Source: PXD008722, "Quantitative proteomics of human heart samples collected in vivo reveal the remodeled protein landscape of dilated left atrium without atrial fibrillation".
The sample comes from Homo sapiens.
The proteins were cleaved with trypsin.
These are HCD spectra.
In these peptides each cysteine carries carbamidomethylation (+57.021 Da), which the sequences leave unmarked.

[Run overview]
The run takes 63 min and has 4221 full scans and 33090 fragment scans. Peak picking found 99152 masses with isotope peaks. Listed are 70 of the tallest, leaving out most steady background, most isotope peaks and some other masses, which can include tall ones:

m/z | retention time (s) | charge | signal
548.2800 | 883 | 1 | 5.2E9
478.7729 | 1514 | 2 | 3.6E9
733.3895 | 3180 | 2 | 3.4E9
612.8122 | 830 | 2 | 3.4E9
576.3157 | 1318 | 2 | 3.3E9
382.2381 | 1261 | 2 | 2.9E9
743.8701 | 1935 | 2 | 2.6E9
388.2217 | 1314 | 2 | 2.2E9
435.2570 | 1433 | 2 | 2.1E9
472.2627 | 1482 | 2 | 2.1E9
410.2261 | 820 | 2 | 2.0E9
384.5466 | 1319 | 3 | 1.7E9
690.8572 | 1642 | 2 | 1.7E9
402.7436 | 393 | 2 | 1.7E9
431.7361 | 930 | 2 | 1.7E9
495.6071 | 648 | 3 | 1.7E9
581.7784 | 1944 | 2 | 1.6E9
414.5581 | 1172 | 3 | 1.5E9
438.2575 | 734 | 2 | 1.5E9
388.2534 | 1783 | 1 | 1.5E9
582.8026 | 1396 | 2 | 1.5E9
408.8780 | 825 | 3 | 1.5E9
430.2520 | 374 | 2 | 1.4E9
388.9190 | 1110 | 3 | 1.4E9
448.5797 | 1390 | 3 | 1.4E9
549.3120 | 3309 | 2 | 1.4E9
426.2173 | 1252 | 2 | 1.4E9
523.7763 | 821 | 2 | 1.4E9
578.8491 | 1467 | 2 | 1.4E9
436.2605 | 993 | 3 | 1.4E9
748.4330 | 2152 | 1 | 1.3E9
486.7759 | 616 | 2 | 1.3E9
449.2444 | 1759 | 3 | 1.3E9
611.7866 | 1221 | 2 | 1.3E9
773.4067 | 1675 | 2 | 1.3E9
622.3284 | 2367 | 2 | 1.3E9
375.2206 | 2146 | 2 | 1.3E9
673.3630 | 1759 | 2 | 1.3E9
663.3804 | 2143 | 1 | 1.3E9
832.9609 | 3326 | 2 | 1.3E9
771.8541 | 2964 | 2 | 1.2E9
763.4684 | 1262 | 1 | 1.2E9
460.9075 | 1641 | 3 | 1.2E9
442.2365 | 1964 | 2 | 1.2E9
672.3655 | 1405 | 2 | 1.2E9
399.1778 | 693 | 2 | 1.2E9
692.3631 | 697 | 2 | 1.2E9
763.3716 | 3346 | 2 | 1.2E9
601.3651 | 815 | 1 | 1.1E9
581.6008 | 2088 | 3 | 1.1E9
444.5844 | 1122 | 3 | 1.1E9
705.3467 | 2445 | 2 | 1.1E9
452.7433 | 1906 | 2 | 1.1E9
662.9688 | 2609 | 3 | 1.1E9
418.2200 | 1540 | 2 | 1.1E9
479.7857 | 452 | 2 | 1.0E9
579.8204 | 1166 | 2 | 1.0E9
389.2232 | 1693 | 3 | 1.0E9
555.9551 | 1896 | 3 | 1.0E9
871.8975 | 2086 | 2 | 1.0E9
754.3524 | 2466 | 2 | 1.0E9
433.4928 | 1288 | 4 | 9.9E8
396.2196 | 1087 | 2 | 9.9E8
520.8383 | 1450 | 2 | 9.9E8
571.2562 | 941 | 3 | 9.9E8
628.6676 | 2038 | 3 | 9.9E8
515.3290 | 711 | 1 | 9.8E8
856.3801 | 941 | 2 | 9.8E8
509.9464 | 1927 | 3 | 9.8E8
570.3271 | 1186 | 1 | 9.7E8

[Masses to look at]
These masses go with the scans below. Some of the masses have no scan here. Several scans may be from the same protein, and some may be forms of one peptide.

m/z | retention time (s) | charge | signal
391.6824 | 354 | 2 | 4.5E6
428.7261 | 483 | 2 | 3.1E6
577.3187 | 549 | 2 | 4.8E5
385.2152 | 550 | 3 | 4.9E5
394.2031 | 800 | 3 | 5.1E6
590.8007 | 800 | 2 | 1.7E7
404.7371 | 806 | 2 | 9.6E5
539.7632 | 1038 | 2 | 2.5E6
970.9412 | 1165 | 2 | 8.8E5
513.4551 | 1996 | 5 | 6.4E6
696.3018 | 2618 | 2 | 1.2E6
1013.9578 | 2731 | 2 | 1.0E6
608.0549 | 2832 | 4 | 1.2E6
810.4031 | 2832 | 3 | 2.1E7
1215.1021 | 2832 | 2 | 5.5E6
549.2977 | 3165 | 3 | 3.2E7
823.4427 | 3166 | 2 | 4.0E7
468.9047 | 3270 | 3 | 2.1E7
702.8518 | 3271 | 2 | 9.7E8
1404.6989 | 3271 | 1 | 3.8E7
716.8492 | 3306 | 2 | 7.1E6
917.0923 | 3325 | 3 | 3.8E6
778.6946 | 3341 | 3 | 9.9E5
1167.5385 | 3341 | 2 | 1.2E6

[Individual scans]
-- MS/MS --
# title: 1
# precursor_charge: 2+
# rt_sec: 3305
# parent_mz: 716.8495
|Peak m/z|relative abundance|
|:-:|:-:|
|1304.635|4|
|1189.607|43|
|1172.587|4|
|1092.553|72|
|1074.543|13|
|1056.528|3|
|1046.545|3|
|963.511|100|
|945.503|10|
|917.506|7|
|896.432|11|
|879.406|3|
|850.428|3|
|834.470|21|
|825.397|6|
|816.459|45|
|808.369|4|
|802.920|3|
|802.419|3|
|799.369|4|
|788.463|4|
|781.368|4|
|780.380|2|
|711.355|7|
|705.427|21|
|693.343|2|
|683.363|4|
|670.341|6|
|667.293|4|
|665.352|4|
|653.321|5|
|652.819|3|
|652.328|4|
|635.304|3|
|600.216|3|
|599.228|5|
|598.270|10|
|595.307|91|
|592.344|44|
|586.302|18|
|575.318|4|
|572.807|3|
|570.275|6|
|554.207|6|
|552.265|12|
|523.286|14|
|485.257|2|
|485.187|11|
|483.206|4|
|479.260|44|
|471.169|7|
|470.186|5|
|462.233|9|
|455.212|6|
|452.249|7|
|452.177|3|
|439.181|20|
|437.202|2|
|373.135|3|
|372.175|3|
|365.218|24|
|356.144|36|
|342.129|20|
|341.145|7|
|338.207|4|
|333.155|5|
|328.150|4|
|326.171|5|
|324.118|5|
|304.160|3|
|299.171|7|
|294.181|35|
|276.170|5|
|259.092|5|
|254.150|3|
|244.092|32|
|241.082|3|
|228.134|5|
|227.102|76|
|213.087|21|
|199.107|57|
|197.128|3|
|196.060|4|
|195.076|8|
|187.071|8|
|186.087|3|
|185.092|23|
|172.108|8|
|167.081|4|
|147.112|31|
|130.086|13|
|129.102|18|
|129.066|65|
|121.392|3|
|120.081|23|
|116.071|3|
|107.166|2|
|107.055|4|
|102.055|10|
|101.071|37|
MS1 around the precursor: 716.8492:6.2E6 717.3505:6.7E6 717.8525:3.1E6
Best match: GADPEET(+27.99)ILNAFK, 90%
Protein: Myosin regulatory light chain 2, ventricular/cardiac muscle isoform (MYL2, P10916)
Identified fragments: 147.112 y(1), 294.181 y(2), 365.218 y(3), 479.260 y(4), 592.344 y(5), 705.427 y(6), 834.470 y(7), 963.511 y(8), 1092.553 y(9), 1189.607 y(10), 595.307 y(10)++, 1304.635 y(11), 652.819 y(11)++, 129.066 b(2), 244.092 b(3), 341.145 b(4), 470.186 b(5), 599.228 b(6), 129.102 y(1)-H2O, 130.086 y(1)-NH3, 276.170 y(2)-H2O, 462.233 y(4)-NH3, 575.318 y(5)-NH3, 816.459 y(7)-H2O, 945.503 y(8)-H2O, 1074.543 y(9)-H2O, 1172.587 y(10)-NH3, 586.302 y(10)-H2O++, 452.177 b(5)-H2O, 101.071 a(2), 185.092 int(DP-CO), 186.087 int(NA), 187.071 int(AD), 199.107 int(PE-CO), 213.087 int(DP), 227.102 int(PE), 228.134 int(LN), 241.082 int(EE-H2O), 259.092 int(EE), 299.171 int(LNA), 324.118 int(DPE-H2O), 333.155 int(NAF), 342.129 int(DPE), 356.144 int(PEE), 372.175 int(ET(+27.99)I), 471.169 int(DPEE), 485.187 int(PEET(+27.99)), 485.257 int(ET(+27.99)IL), 598.270 int(PEET(+27.99)I), 711.355 int(PEET(+27.99)IL), 102.055 E immonium, 120.081 F immonium, 653.321 y(11)++ M+1

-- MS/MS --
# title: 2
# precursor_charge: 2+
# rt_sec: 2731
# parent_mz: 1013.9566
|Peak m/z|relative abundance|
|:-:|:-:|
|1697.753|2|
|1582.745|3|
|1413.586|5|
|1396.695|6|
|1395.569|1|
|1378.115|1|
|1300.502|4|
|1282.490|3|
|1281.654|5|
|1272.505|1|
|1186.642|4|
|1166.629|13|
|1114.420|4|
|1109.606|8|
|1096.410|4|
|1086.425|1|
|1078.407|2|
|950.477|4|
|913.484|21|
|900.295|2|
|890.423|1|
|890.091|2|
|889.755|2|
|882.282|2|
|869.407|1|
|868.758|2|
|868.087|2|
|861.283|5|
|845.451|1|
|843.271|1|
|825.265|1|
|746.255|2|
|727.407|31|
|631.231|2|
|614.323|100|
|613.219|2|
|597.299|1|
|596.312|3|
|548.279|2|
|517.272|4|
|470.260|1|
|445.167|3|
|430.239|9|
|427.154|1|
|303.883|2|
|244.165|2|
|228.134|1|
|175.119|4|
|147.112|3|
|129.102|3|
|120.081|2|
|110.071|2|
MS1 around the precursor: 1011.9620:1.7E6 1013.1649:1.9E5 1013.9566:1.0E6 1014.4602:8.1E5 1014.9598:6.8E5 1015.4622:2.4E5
Best match: SGAGGDGEDDGPVWIPSPASR, 99%
Protein: Alpha-protein kinase 3 (ALPK3, Q96L96)
Identified fragments: 175.119 y(1), 430.239 y(4), 517.272 y(5), 614.323 y(6), 727.407 y(7), 913.484 y(8), 1109.606 y(10), 1166.629 y(11), 1281.654 y(12), 1582.745 y(15), 445.167 b(6), 631.231 b(8), 746.255 b(9), 861.283 b(10), 1114.420 b(13), 1300.502 b(14), 1413.586 b(15), 596.312 y(6)-H2O, 597.299 y(6)-NH3, 427.154 b(6)-H2O, 613.219 b(8)-H2O, 843.271 b(10)-H2O, 900.295 b(11)-H2O, 1096.410 b(13)-H2O, 1282.490 b(14)-H2O, 1395.569 b(15)-H2O, 1086.425 a(13), 1272.505 a(14)

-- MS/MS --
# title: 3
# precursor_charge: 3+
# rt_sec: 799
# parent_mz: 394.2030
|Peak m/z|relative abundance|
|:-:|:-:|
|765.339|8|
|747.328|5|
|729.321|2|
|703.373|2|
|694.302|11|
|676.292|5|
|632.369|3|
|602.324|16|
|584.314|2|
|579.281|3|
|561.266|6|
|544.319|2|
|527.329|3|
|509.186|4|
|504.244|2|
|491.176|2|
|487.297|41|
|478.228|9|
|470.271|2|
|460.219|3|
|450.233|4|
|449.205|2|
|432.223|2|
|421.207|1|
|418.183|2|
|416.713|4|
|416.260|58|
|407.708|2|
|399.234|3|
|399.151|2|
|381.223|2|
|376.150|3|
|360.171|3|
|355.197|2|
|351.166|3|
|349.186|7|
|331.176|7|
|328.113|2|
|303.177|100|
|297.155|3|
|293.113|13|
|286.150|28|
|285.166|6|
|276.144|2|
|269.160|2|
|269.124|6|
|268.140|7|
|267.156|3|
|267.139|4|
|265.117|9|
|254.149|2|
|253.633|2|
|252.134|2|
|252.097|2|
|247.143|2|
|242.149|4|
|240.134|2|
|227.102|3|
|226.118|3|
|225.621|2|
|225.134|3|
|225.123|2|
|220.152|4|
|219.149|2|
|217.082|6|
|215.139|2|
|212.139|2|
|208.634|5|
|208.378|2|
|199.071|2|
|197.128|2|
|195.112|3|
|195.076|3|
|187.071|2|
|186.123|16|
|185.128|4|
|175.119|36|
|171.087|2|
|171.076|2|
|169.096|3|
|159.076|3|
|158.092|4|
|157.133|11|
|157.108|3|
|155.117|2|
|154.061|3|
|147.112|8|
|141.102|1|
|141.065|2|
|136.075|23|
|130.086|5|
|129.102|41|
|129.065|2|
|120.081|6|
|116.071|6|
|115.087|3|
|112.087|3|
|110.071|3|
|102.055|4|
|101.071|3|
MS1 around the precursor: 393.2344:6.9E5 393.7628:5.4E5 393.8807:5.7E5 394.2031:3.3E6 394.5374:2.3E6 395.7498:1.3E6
Best match: SKYEADAIQR, 90%
Protein: Myosin-7B (MYH7B, A7E2Y1)
Identified fragments: 175.119 y(1), 303.177 y(2), 416.260 y(3), 208.634 y(3)++, 487.297 y(4), 602.324 y(5), 268.140 y(7)+++, 579.281 b(5), 694.302 b(6), 765.339 b(7), 157.108 y(1)-H2O, 158.092 y(1)-NH3, 285.166 y(2)-H2O, 286.150 y(2)-NH3, 399.234 y(3)-NH3, 470.271 y(4)-NH3, 584.314 y(5)-H2O, 561.266 b(5)-H2O, 676.292 b(6)-H2O, 747.328 b(7)-H2O, 157.133 int(AI-CO), 159.076 int(AD-CO), 185.128 int(AI), 187.071 int(AD), 242.149 int(IQ), 265.117 int(YE-CO), 293.113 int(YE), 421.207 int(KYE), 101.071 Q immonium, 102.055 E immonium, 112.087 R-NH3 immonium, 136.075 Y immonium

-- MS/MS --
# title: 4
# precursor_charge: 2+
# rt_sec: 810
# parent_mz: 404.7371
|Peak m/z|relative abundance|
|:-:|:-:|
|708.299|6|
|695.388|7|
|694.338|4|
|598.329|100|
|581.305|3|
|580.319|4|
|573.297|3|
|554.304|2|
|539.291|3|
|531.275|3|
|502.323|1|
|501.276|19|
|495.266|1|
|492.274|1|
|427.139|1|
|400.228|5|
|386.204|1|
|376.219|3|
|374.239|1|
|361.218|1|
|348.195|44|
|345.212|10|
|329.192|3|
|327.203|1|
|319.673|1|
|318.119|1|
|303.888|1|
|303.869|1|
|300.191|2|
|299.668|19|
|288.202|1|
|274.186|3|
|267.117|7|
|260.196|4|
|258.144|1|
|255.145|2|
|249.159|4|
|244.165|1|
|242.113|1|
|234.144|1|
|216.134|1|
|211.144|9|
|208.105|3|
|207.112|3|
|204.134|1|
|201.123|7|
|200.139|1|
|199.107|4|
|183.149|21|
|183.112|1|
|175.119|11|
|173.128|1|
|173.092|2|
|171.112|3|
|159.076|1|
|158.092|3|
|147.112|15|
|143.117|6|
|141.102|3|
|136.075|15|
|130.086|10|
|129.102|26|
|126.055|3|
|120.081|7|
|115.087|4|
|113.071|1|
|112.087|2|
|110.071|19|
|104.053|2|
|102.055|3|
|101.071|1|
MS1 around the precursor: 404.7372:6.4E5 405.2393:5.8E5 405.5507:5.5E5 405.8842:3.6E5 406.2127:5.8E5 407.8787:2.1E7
Best match: LPPTAGPR, 99%
Protein: Alpha-protein kinase 3 (ALPK3, Q96L96)
Identified fragments: 175.119 y(1), 329.192 y(3), 400.228 y(4), 501.276 y(5), 598.329 y(6), 299.668 y(6)++, 695.388 y(7), 348.195 y(7)++, 211.144 b(2), 158.092 y(1)-NH3, 255.145 y(2)-NH3, 580.319 y(6)-H2O, 581.305 y(6)-NH3, 183.149 a(2), 171.112 int(PT-CO), 173.092 int(TA), 199.107 int(PT), 112.087 R-NH3 immonium

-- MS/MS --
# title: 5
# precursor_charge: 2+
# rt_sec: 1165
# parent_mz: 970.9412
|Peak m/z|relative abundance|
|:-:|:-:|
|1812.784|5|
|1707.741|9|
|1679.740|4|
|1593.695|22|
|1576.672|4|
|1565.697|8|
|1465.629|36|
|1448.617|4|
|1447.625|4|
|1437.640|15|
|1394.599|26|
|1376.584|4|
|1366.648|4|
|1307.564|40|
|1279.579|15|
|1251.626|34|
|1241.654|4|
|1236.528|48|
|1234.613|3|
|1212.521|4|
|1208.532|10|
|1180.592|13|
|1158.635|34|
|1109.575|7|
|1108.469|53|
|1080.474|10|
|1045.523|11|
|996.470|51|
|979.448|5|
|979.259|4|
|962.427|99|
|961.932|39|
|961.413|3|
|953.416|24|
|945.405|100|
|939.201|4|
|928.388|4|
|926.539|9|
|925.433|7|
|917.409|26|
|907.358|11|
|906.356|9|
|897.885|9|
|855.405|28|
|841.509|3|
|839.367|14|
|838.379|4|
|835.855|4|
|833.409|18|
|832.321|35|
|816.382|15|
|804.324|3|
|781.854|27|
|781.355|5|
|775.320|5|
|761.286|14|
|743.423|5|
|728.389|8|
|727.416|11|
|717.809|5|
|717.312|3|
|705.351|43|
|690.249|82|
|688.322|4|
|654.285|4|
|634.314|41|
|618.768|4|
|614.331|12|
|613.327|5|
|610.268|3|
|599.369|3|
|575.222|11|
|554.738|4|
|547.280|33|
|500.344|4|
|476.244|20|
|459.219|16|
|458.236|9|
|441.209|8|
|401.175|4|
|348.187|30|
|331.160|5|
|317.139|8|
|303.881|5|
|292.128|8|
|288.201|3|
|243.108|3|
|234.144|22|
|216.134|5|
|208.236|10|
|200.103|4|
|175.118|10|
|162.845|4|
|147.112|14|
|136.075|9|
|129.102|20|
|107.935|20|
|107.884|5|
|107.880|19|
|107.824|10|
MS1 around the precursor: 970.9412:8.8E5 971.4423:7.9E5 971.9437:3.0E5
Best match: CREEDAAIYQASAQNSK, 99%
Protein: Alpha-protein kinase 3 (ALPK3, Q96L96)
Identified fragments: 147.112 y(1), 234.144 y(2), 348.187 y(3), 476.244 y(4), 547.280 y(5), 634.314 y(6), 705.351 y(7), 833.409 y(8), 996.470 y(9), 1180.592 y(11), 1251.626 y(12), 1366.648 y(13), 317.139 b(2), 575.222 b(4), 690.249 b(5), 761.286 b(6), 832.321 b(7), 945.405 b(8), 1108.469 b(9), 554.738 b(9)++, 1236.528 b(10), 618.768 b(10)++, 1307.564 b(11), 654.285 b(11)++, 1394.599 b(12), 1465.629 b(13), 1593.695 b(14), 1707.741 b(15), 897.885 b(16)++, 129.102 y(1)-H2O, 216.134 y(2)-H2O, 331.160 y(3)-NH3, 458.236 y(4)-H2O, 459.219 y(4)-NH3, 688.322 y(7)-NH3, 816.382 y(8)-NH3, 979.448 y(9)-NH3, 1234.613 y(12)-NH3, 928.388 b(8)-NH3, 1376.584 b(12)-H2O, 1447.625 b(13)-H2O, 1448.617 b(13)-NH3, 1576.672 b(14)-NH3, 804.324 a(7), 917.409 a(8), 1080.474 a(9), 1208.532 a(10), 1437.640 a(13), 1565.697 a(14), 1679.740 a(15), 961.932 precursor-H2O++, 962.427 precursor-NH3++, 200.103 int(QA), 243.108 int(QN), 292.128 int(YQ), 401.175 int(SAQN), 136.075 Y immonium

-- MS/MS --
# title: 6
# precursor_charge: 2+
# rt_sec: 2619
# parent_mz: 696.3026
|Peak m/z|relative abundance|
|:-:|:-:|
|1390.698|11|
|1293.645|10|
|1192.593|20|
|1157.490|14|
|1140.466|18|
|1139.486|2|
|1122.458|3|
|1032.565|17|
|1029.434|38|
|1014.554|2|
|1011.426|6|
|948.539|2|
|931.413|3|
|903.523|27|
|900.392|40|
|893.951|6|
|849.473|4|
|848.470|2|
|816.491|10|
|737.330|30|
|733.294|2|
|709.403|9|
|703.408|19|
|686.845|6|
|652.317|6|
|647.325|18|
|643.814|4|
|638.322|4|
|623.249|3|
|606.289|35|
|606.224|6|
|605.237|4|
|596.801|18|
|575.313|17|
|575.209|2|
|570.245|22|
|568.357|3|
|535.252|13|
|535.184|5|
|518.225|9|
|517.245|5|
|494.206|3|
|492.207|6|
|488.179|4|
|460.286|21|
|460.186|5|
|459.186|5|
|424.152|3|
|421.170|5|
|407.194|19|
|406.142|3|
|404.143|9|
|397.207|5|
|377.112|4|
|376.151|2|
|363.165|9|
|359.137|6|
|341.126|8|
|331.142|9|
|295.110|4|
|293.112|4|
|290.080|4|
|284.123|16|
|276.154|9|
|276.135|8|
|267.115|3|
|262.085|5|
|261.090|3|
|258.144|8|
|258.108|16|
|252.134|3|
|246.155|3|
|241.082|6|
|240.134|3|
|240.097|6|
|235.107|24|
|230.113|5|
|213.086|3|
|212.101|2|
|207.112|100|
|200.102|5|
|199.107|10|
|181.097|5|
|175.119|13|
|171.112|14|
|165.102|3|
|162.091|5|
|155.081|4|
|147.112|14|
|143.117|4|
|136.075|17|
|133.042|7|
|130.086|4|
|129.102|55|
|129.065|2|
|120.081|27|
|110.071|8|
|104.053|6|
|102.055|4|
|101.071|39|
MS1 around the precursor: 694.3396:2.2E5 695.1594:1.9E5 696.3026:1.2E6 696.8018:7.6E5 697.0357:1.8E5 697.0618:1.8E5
Best match: SFQEYMAQMEK, 99%
Protein: Guanylate-binding protein 4 (GBP4, Q96PP9)
Identified fragments: 147.112 y(1), 276.154 y(2), 407.194 y(3), 535.252 y(4), 606.289 y(5), 737.330 y(6), 900.392 y(7), 1029.434 y(8), 1157.490 y(9), 235.107 b(2), 363.165 b(3), 492.207 b(4), 129.102 y(1)-H2O, 130.086 y(1)-NH3, 258.144 y(2)-H2O, 517.245 y(4)-H2O, 518.225 y(4)-NH3, 1011.426 y(8)-H2O, 1139.486 y(9)-H2O, 1140.466 y(9)-NH3, 570.245 y(9)-H2O++, 207.112 a(2), 200.102 int(AQ), 230.113 int(QE-CO), 240.097 int(QE-H2O), 258.108 int(QE), 261.090 int(ME), 267.115 int(YM-CO), 276.135 int(FQ), 293.112 int(EY), 295.110 int(YM), 331.142 int(MAQ), 406.142 int(EYM-H2O), 421.170 int(QEY), 424.152 int(EYM), 460.186 int(AQME), 494.206 int(YMAQ), 101.071 Q immonium, 102.055 E immonium, 104.053 M immonium, 120.081 F immonium, 136.075 Y immonium

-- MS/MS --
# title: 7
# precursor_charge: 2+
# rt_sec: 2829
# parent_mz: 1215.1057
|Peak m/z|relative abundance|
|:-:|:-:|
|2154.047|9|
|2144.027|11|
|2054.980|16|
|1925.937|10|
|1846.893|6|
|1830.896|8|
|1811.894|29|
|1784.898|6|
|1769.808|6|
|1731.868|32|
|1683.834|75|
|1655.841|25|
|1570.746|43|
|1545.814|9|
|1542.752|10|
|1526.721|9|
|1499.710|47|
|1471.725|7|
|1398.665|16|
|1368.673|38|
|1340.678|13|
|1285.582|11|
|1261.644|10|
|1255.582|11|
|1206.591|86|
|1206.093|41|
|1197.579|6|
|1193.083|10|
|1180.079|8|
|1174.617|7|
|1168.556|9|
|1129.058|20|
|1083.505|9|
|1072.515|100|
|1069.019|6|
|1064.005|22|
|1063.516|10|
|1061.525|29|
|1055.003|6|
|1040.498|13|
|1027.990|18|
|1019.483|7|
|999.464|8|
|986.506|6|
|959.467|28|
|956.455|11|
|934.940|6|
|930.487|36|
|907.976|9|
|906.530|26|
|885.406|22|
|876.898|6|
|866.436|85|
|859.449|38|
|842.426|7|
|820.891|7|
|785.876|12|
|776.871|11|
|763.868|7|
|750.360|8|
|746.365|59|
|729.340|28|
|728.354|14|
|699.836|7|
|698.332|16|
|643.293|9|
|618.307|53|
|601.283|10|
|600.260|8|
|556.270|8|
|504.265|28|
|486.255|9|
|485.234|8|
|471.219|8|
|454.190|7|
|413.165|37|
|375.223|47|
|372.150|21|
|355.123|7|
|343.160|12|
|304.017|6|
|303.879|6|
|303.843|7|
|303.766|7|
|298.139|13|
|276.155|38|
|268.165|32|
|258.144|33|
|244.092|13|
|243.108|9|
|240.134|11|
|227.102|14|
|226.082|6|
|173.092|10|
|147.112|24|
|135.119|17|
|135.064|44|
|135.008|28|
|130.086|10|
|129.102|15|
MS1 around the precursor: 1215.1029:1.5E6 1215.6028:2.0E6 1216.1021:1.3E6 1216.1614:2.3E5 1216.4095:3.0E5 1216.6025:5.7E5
Best match: ATLPEADGERQSIMAIQNEVEK, 99%
Protein: Alpha-actinin-2 (ACTN2, P35609)
Identified fragments: 147.112 y(1), 276.155 y(2), 375.223 y(3), 504.265 y(4), 618.307 y(5), 746.365 y(6), 859.449 y(7), 930.487 y(8), 1061.525 y(9), 1174.617 y(10), 1261.644 y(11), 1545.814 y(13), 1731.868 y(15), 866.436 y(15)++, 1846.893 y(16), 959.467 y(17)++, 2144.027 y(19), 1072.515 y(19)++, 1129.058 y(20)++, 173.092 b(2), 698.332 b(7), 1040.498 b(10), 1168.556 b(11), 1255.582 b(12), 1368.673 b(13), 1499.710 b(14), 750.360 b(14)++, 1570.746 b(15), 785.876 b(15)++, 1683.834 b(16), 842.426 b(16)++, 1811.894 b(17), 1925.937 b(18), 2054.980 b(19), 1027.990 b(19)++, 2154.047 b(20), 129.102 y(1)-H2O, 130.086 y(1)-NH3, 258.144 y(2)-H2O, 486.255 y(4)-H2O, 601.283 y(5)-NH3, 728.354 y(6)-H2O, 729.340 y(6)-NH3, 1063.516 y(19)-H2O++, 1064.005 y(19)-NH3++, 268.165 b(3)-H2O, 776.871 b(15)-H2O++, 1019.483 b(19)-NH3++, 1069.019 b(20)-NH3++, 1340.678 a(13), 1471.725 a(14), 1542.752 a(15), 1655.841 a(16), 1206.093 precursor-H2O++, 1206.591 precursor-NH3++, 226.082 int(NE-H2O), 227.102 int(PE), 243.108 int(QN), 244.092 int(NE), 298.139 int(PEA), 343.160 int(NEV), 372.150 int(QNE), 413.165 int(PEAD), 471.219 int(QNEV), 485.234 int(IQNE)

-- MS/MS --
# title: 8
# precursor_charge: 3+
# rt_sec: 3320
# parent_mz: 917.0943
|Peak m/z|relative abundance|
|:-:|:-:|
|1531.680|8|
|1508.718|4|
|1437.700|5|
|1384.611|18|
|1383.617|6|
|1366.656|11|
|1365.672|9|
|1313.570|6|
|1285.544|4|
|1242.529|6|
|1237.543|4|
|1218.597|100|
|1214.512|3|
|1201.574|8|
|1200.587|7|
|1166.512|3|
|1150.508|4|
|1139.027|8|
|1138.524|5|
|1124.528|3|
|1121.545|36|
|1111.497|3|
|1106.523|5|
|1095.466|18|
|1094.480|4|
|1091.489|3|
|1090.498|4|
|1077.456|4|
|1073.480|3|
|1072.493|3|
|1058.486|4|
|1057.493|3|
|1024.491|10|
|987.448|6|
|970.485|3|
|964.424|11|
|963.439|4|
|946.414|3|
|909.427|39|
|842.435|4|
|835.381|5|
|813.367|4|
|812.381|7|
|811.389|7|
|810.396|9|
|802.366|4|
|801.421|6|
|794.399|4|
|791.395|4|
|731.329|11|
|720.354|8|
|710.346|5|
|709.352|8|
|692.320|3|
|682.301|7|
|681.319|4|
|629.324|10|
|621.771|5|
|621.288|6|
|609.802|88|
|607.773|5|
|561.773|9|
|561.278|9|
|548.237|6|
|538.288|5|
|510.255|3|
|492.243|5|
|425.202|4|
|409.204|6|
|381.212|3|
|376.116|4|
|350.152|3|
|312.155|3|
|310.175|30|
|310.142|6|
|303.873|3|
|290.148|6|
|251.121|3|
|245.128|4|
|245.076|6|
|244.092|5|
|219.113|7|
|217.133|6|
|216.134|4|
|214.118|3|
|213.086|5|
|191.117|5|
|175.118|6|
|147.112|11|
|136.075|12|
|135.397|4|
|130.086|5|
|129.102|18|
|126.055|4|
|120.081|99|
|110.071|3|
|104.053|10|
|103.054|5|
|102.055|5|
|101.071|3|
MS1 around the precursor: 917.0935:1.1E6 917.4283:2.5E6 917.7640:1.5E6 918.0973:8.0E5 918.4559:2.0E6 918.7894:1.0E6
Best match: FSKEEVDQ(+0.98)MFAAFPPDVTGNLDYK, 98%
Protein: Myosin regulatory light chain 2, ventricular/cardiac muscle isoform (MYL2, P10916)
Identified fragments: 147.112 y(1), 310.175 y(2), 425.202 y(3), 538.288 y(4), 709.352 y(6), 810.396 y(7), 1024.491 y(9), 1121.545 y(10), 561.278 y(10)++, 1218.597 y(11), 609.802 y(11)++, 1365.672 y(12), 492.243 b(4), 621.288 b(5), 720.354 b(6), 835.381 b(7), 964.424 b(8), 1095.466 b(9), 548.237 b(9)++, 1242.529 b(10), 621.771 b(10)++, 1313.570 b(11), 1384.611 b(12), 1531.680 b(13), 129.102 y(1)-H2O, 130.086 y(1)-NH3, 692.320 y(6)-NH3, 1200.587 y(11)-H2O, 1201.574 y(11)-NH3, 710.346 y(13)-NH3++, 946.414 b(8)-H2O, 1077.456 b(9)-H2O, 191.117 int(FA-CO), 213.086 int(PD), 216.134 int(SK), 217.133 int(FP-CO), 219.113 int(FA), 245.076 int(DQ(+0.98)), 245.128 int(FP), 290.148 int(FAA), 310.142 int(PPD), 312.155 int(PDV), 350.152 int(MFA), 376.116 int(DQ(+0.98)M), 409.204 int(PPDV), 510.255 int(PPDVT), 102.055 E immonium, 104.053 M immonium, 120.081 F immonium, 136.075 Y immonium

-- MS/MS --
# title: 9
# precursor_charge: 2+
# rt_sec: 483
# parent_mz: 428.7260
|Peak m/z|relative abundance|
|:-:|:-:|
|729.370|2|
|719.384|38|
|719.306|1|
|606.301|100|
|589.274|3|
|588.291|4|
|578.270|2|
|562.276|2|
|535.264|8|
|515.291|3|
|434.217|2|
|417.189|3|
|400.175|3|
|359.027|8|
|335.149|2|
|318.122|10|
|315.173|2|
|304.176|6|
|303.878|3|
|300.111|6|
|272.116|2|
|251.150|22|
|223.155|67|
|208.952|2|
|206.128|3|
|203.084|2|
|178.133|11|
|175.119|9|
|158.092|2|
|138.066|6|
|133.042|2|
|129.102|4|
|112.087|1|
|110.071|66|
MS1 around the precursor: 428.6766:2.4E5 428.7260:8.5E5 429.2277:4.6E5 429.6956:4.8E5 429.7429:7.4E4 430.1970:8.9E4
Best match: HIATVCR, 99%
Protein: EGF domain-specific O-linked N-acetylglucosamine transferase (EOGT, Q5NDL2)
Identified fragments: 175.119 y(1), 335.149 y(2), 434.217 y(3), 535.264 y(4), 606.301 y(5), 719.384 y(6), 251.150 b(2), 158.092 y(1)-NH3, 318.122 y(2)-NH3, 417.189 y(3)-NH3, 588.291 y(5)-H2O, 589.274 y(5)-NH3, 304.176 b(3)-H2O, 223.155 a(2), 110.071 H immonium, 112.087 R-NH3 immonium, 133.042 C(cam) immonium

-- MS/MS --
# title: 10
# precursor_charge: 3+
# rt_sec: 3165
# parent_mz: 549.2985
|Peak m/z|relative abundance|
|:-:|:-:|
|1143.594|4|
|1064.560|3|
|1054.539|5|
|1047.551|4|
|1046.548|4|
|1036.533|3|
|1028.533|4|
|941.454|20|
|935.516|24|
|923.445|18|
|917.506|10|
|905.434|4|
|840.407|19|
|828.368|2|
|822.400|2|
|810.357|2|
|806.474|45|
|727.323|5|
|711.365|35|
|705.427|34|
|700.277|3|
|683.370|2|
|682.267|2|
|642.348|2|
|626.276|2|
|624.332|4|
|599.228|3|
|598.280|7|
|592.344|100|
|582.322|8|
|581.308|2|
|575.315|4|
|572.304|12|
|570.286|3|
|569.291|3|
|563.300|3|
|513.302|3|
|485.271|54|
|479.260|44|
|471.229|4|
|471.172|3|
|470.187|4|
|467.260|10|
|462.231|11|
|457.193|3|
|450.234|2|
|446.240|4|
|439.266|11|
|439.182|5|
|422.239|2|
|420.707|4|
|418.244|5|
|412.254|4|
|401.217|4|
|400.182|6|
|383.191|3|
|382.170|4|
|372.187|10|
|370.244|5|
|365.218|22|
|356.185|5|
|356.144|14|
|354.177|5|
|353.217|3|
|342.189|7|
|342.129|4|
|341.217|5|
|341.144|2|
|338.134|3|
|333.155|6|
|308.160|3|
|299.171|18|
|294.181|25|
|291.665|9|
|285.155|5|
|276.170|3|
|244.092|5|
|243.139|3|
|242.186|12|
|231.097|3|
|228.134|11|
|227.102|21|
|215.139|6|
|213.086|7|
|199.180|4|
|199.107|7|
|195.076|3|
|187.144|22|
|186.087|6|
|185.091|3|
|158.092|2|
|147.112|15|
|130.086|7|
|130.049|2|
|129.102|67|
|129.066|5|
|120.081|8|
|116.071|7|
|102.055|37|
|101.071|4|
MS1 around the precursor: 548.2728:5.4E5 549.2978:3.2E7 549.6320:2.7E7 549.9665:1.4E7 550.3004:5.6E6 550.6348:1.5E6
Against scan 1, this peptide measures about 213.19 Da heavier. Shared peaks include scan 1's y(1), y(2), y(3), y(4), y(5) and y(6).
Best match: LKGADPEETILNAFK, 99%
Protein: Myosin regulatory light chain 2, ventricular/cardiac muscle isoform (MYL2, P10916)
Identified fragments: 147.112 y(1), 294.181 y(2), 365.218 y(3), 479.260 y(4), 592.344 y(5), 705.427 y(6), 353.217 y(6)++, 806.474 y(7), 935.516 y(8), 1064.560 y(9), 581.308 y(10)++, 242.186 b(2), 370.244 b(4), 485.271 b(5), 243.139 b(5)++, 582.322 b(6), 291.665 b(6)++, 711.365 b(7), 356.185 b(7)++, 840.407 b(8), 420.707 b(8)++, 941.454 b(9), 471.229 b(9)++, 1054.539 b(10), 129.102 y(1)-H2O, 130.086 y(1)-NH3, 276.170 y(2)-H2O, 462.231 y(4)-NH3, 575.315 y(5)-NH3, 917.506 y(8)-H2O, 1046.548 y(9)-H2O, 1143.594 y(10)-H2O, 572.304 y(10)-H2O++, 467.260 b(5)-H2O, 822.400 b(8)-H2O, 923.445 b(9)-H2O, 1036.533 b(10)-H2O, 683.370 a(7), 101.071 int(GA-CO), 129.066 int(GA), 158.092 int(NA-CO), 185.091 int(DP-CO), 186.087 int(NA), 187.144 int(TI-CO), 199.107 int(PE-CO), 213.086 int(DP), 215.139 int(TI), 227.102 int(PE), 228.134 int(LN), 231.097 int(ET), 244.092 int(GAD), 299.171 int(LNA), 333.155 int(NAF), 338.134 int(PEE-H2O), 341.144 int(GADP), 341.217 int(ILN), 342.129 int(DPE), 356.144 int(PEE), 372.187 int(KGAD), 412.254 int(ILNA), 446.240 int(LNAF), 457.193 int(PEET), 471.172 int(DPEE), 102.055 E immonium, 120.081 F immonium, 1047.551 y(9)-H2O M+1

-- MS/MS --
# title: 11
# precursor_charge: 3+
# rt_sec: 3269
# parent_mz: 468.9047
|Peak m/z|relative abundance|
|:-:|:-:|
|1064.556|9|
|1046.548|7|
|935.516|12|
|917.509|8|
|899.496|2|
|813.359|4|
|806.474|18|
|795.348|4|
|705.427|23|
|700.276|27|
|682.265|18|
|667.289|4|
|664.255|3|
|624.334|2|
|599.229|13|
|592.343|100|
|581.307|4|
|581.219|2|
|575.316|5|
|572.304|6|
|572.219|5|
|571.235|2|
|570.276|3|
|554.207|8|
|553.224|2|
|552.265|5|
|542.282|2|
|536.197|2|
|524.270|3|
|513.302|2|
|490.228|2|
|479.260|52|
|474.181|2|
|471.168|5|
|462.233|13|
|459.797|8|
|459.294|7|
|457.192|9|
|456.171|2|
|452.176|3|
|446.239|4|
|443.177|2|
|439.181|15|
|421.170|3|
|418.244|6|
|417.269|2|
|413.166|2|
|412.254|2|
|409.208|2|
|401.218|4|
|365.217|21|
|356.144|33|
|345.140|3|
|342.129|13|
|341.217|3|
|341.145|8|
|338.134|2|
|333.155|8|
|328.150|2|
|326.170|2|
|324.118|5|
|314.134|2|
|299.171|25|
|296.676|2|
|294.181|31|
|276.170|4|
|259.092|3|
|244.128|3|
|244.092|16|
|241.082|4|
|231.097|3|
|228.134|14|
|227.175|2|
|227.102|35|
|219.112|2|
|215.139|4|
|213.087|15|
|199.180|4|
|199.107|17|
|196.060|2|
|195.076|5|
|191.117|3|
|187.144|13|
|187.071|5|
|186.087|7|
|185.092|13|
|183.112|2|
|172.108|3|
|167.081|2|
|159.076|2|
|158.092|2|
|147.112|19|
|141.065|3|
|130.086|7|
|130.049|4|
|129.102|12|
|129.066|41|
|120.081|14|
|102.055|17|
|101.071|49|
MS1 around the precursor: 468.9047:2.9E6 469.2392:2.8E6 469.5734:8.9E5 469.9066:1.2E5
Compared with scan 1, this peptide measures about 27.99 Da lighter. Recurring here: that scan's b(4), b(6), y(1), y(2), y(3), y(4), y(5) and y(6). Moved by the same mass, divided by the ion's charge: that scan's y(7) to 806.474, y(8) to 935.516, y(9) to 1064.556, y(10)++ to 581.307.
Best match: GADPEETILNAFK, 99%
Protein: Myosin regulatory light chain 2, ventricular/cardiac muscle isoform (MYL2, P10916)
Identified fragments: 147.112 y(1), 294.181 y(2), 365.217 y(3), 183.112 y(3)++, 479.260 y(4), 592.343 y(5), 296.676 y(5)++, 705.427 y(6), 806.474 y(7), 935.516 y(8), 1064.556 y(9), 581.307 y(10)++, 129.066 b(2), 244.092 b(3), 341.145 b(4), 599.229 b(6), 700.276 b(7), 813.359 b(8), 129.102 y(1)-H2O, 130.086 y(1)-NH3, 276.170 y(2)-H2O, 462.233 y(4)-NH3, 575.316 y(5)-NH3, 917.509 y(8)-H2O, 1046.548 y(9)-H2O, 524.270 y(9)-NH3++, 572.304 y(10)-H2O++, 452.176 b(5)-H2O, 581.219 b(6)-H2O, 682.265 b(7)-H2O, 795.348 b(8)-H2O, 101.071 a(2), 571.235 a(6), 158.092 int(NA-CO), 159.076 int(AD-CO), 185.092 int(DP-CO), 186.087 int(NA), 187.071 int(AD), 187.144 int(TI-CO), 191.117 int(AF-CO), 199.107 int(PE-CO), 199.180 int(IL-CO), 213.087 int(DP), 215.139 int(TI), 219.112 int(AF), 227.102 int(PE), 227.175 int(IL), 228.134 int(LN), 231.097 int(ET), 241.082 int(EE-H2O), 259.092 int(EE), 299.171 int(LNA), 324.118 int(DPE-H2O), 333.155 int(NAF), 338.134 int(PEE-H2O), 341.217 int(ILN), 342.129 int(DPE), 356.144 int(PEE), 412.254 int(ILNA), 413.166 int(ADPE), 446.239 int(LNAF), 457.192 int(PEET), 471.168 int(DPEE), 570.276 int(PEETI), 102.055 E immonium, 120.081 F immonium

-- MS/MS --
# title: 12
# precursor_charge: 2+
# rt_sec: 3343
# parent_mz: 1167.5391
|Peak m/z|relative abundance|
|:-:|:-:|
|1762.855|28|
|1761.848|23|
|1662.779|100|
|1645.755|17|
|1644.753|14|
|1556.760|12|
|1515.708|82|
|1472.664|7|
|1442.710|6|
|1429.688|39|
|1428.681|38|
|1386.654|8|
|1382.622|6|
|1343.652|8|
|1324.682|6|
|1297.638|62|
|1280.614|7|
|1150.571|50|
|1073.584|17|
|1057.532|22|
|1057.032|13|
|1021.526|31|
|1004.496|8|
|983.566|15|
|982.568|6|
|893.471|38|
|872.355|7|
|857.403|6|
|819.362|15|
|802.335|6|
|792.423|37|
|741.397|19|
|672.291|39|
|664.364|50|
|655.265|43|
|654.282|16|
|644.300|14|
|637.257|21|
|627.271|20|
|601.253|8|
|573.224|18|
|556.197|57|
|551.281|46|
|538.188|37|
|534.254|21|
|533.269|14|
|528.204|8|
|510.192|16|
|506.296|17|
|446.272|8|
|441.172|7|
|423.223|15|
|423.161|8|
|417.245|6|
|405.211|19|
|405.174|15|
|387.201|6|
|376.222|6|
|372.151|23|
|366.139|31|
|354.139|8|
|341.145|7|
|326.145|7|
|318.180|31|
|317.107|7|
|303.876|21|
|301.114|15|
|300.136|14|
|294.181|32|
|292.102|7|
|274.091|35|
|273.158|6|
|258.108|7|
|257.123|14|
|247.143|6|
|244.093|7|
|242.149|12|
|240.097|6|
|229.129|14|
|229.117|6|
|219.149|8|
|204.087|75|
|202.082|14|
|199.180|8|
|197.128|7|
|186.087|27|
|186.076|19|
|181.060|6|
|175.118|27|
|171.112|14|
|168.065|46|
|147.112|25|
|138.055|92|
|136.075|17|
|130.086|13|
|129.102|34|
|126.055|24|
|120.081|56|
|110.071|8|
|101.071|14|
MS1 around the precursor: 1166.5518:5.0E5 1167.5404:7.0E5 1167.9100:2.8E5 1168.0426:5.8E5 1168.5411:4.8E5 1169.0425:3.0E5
Best match: AGGAN(+0.98)SNVFSMFEQTQIQEFK, 98%
Protein: Myosin regulatory light chain 2, ventricular/cardiac muscle isoform (MYL2, P10916)
Identified fragments: 147.112 y(1), 294.181 y(2), 423.223 y(3), 551.281 y(4), 664.364 y(5), 792.423 y(6), 893.471 y(7), 1021.526 y(8), 1150.571 y(9), 1297.638 y(10), 1428.681 y(11), 1515.708 y(12), 1662.779 y(13), 1761.848 y(14), 186.087 b(3), 257.123 b(4), 372.151 b(5), 573.224 b(7), 672.291 b(8), 819.362 b(9), 129.102 y(1)-H2O, 130.086 y(1)-NH3, 405.211 y(3)-H2O, 533.269 y(4)-H2O, 534.254 y(4)-NH3, 1004.496 y(8)-NH3, 1280.614 y(10)-NH3, 1645.755 y(13)-NH3, 354.139 b(5)-H2O, 441.172 b(6)-H2O, 556.197 b(7)-NH3, 654.282 b(8)-H2O, 655.265 b(8)-NH3, 802.335 b(9)-NH3, 101.071 a(2), 229.129 a(4), 644.300 a(8), 202.082 int(SN), 219.149 int(VF-CO), 240.097 int(EQ-H2O), 242.149 int(QI), 244.093 int(GAN(+0.98)), 247.143 int(VF), 258.108 int(EQ), 301.114 int(GGAN(+0.98)), 317.107 int(N(+0.98)SN), 405.174 int(FEQ), 120.081 F immonium, 1429.688 y(11) M+1, 1762.855 y(14) M+1

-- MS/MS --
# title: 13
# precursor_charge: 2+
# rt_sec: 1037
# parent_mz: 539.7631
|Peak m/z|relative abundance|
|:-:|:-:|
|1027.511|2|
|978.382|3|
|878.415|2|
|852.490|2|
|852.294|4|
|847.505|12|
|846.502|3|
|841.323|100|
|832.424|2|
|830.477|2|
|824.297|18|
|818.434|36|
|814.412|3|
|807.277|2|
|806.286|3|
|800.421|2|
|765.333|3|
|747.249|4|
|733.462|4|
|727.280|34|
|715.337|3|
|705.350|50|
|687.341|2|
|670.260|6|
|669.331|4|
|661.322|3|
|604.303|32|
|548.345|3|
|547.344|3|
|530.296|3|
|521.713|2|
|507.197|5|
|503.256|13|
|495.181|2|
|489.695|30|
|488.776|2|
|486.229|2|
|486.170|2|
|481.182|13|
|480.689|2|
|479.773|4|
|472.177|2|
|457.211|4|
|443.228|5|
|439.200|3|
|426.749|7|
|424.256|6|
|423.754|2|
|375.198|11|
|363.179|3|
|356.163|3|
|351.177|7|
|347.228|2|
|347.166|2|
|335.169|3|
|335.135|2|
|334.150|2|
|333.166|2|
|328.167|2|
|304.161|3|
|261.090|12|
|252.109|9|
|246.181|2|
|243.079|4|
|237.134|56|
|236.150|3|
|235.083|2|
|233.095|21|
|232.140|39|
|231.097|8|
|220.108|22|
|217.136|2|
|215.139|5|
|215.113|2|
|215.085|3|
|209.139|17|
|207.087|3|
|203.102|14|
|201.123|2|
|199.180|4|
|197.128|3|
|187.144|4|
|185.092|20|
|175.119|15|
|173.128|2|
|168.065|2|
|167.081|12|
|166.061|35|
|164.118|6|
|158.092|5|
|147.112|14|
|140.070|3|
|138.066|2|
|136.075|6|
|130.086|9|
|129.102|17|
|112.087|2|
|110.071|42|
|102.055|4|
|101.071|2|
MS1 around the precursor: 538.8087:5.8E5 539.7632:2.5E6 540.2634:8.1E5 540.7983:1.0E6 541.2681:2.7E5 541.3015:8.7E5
Best match: EMLTTQAER, 99%
Protein: Myosin regulatory light chain 2, ventricular/cardiac muscle isoform (MYL2, P10916)
Identified fragments: 175.119 y(1), 304.161 y(2), 375.198 y(3), 503.256 y(4), 604.303 y(5), 705.350 y(6), 818.434 y(7), 261.090 b(2), 158.092 y(1)-NH3, 486.229 y(4)-NH3, 687.341 y(6)-H2O, 800.421 y(7)-H2O, 243.079 b(2)-H2O, 356.163 b(3)-H2O, 457.211 b(4)-H2O, 102.055 a(1), 233.095 a(2), 101.071 Q immonium, 112.087 R-NH3 immonium

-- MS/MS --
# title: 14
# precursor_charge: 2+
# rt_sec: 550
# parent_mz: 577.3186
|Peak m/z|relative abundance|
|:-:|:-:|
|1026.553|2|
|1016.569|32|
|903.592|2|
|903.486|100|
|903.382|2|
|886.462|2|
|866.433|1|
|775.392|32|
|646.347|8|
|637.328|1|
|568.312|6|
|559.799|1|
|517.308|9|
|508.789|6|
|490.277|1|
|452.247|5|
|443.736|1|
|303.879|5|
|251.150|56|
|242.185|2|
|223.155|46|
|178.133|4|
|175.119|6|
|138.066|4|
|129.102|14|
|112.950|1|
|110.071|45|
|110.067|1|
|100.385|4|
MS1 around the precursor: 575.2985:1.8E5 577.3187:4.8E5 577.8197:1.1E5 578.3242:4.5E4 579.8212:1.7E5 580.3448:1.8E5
Best match: HLKEETQLR, 99%
Protein: Isoform 3 of Protein RUFY3 (RUFY3, Q7L099-3) (or a close relative)
Identified fragments: 175.119 y(1), 517.308 y(4), 646.347 y(5), 775.392 y(6), 903.486 y(7), 452.247 y(7)++, 1016.569 y(8), 508.789 y(8)++, 251.150 b(2), 637.328 b(5), 866.433 b(7), 886.462 y(7)-NH3, 443.736 y(7)-NH3++, 490.277 b(4)-H2O, 223.155 a(2), 568.312 precursor-H2O++, 242.185 int(LK), 110.071 H immonium

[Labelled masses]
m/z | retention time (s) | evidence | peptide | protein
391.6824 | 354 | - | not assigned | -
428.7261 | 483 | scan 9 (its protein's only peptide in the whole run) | HIATVCR | EOGT (rests on one peptide)
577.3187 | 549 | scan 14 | HLKEETQLR | RUFY3 (or a close relative)
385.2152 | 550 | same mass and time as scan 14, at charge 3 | HLKEETQLR | RUFY3 (or a close relative)
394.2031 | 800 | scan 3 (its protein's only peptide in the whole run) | SKYEADAIQR | MYH7B (rests on one peptide)
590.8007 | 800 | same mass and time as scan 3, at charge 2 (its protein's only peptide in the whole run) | SKYEADAIQR | MYH7B (rests on one peptide)
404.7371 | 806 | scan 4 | LPPTAGPR | ALPK3
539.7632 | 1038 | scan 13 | EMLTTQAER | MYL2
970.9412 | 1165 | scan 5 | CREEDAAIYQASAQNSK | ALPK3
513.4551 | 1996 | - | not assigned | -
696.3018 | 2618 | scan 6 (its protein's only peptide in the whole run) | SFQEYMAQMEK | GBP4 (rests on one peptide)
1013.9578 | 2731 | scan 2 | SGAGGDGEDDGPVWIPSPASR | ALPK3
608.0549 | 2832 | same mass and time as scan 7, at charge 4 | ATLPEADGERQSIMAIQNEVEK | ACTN2
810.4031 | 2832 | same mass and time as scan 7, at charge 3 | ATLPEADGERQSIMAIQNEVEK | ACTN2
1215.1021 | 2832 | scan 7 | ATLPEADGERQSIMAIQNEVEK | ACTN2
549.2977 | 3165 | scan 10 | LKGADPEETILNAFK | MYL2
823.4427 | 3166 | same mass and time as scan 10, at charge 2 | LKGADPEETILNAFK | MYL2
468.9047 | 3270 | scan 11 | GADPEETILNAFK | MYL2
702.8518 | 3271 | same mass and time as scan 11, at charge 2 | GADPEETILNAFK | MYL2
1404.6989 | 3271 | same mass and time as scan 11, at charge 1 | GADPEETILNAFK | MYL2
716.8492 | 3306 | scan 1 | GADPEET(+27.99)ILNAFK | MYL2
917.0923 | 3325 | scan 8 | FSKEEVDQ(+0.98)MFAAFPPDVTGNLDYK | MYL2
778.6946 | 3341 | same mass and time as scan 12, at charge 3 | AGGAN(+0.98)SNVFSMFEQTQIQEFK | MYL2
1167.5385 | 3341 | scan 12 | AGGAN(+0.98)SNVFSMFEQTQIQEFK | MYL2

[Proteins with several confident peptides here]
- Scans 1, 8, 10, 11, 12 and 13: 5 peptides of Myosin regulatory light chain 2, ventricular/cardiac muscle isoform (MYL2, P10916). These scans cover residues 10-30, 90-104 and 121-153 of its 166 residues.
- Scans 2, 4 and 5: 3 peptides of Alpha-protein kinase 3 (ALPK3, Q96L96). These scans cover residues 17-37, 142-158 and 741-748 of its 1705 residues.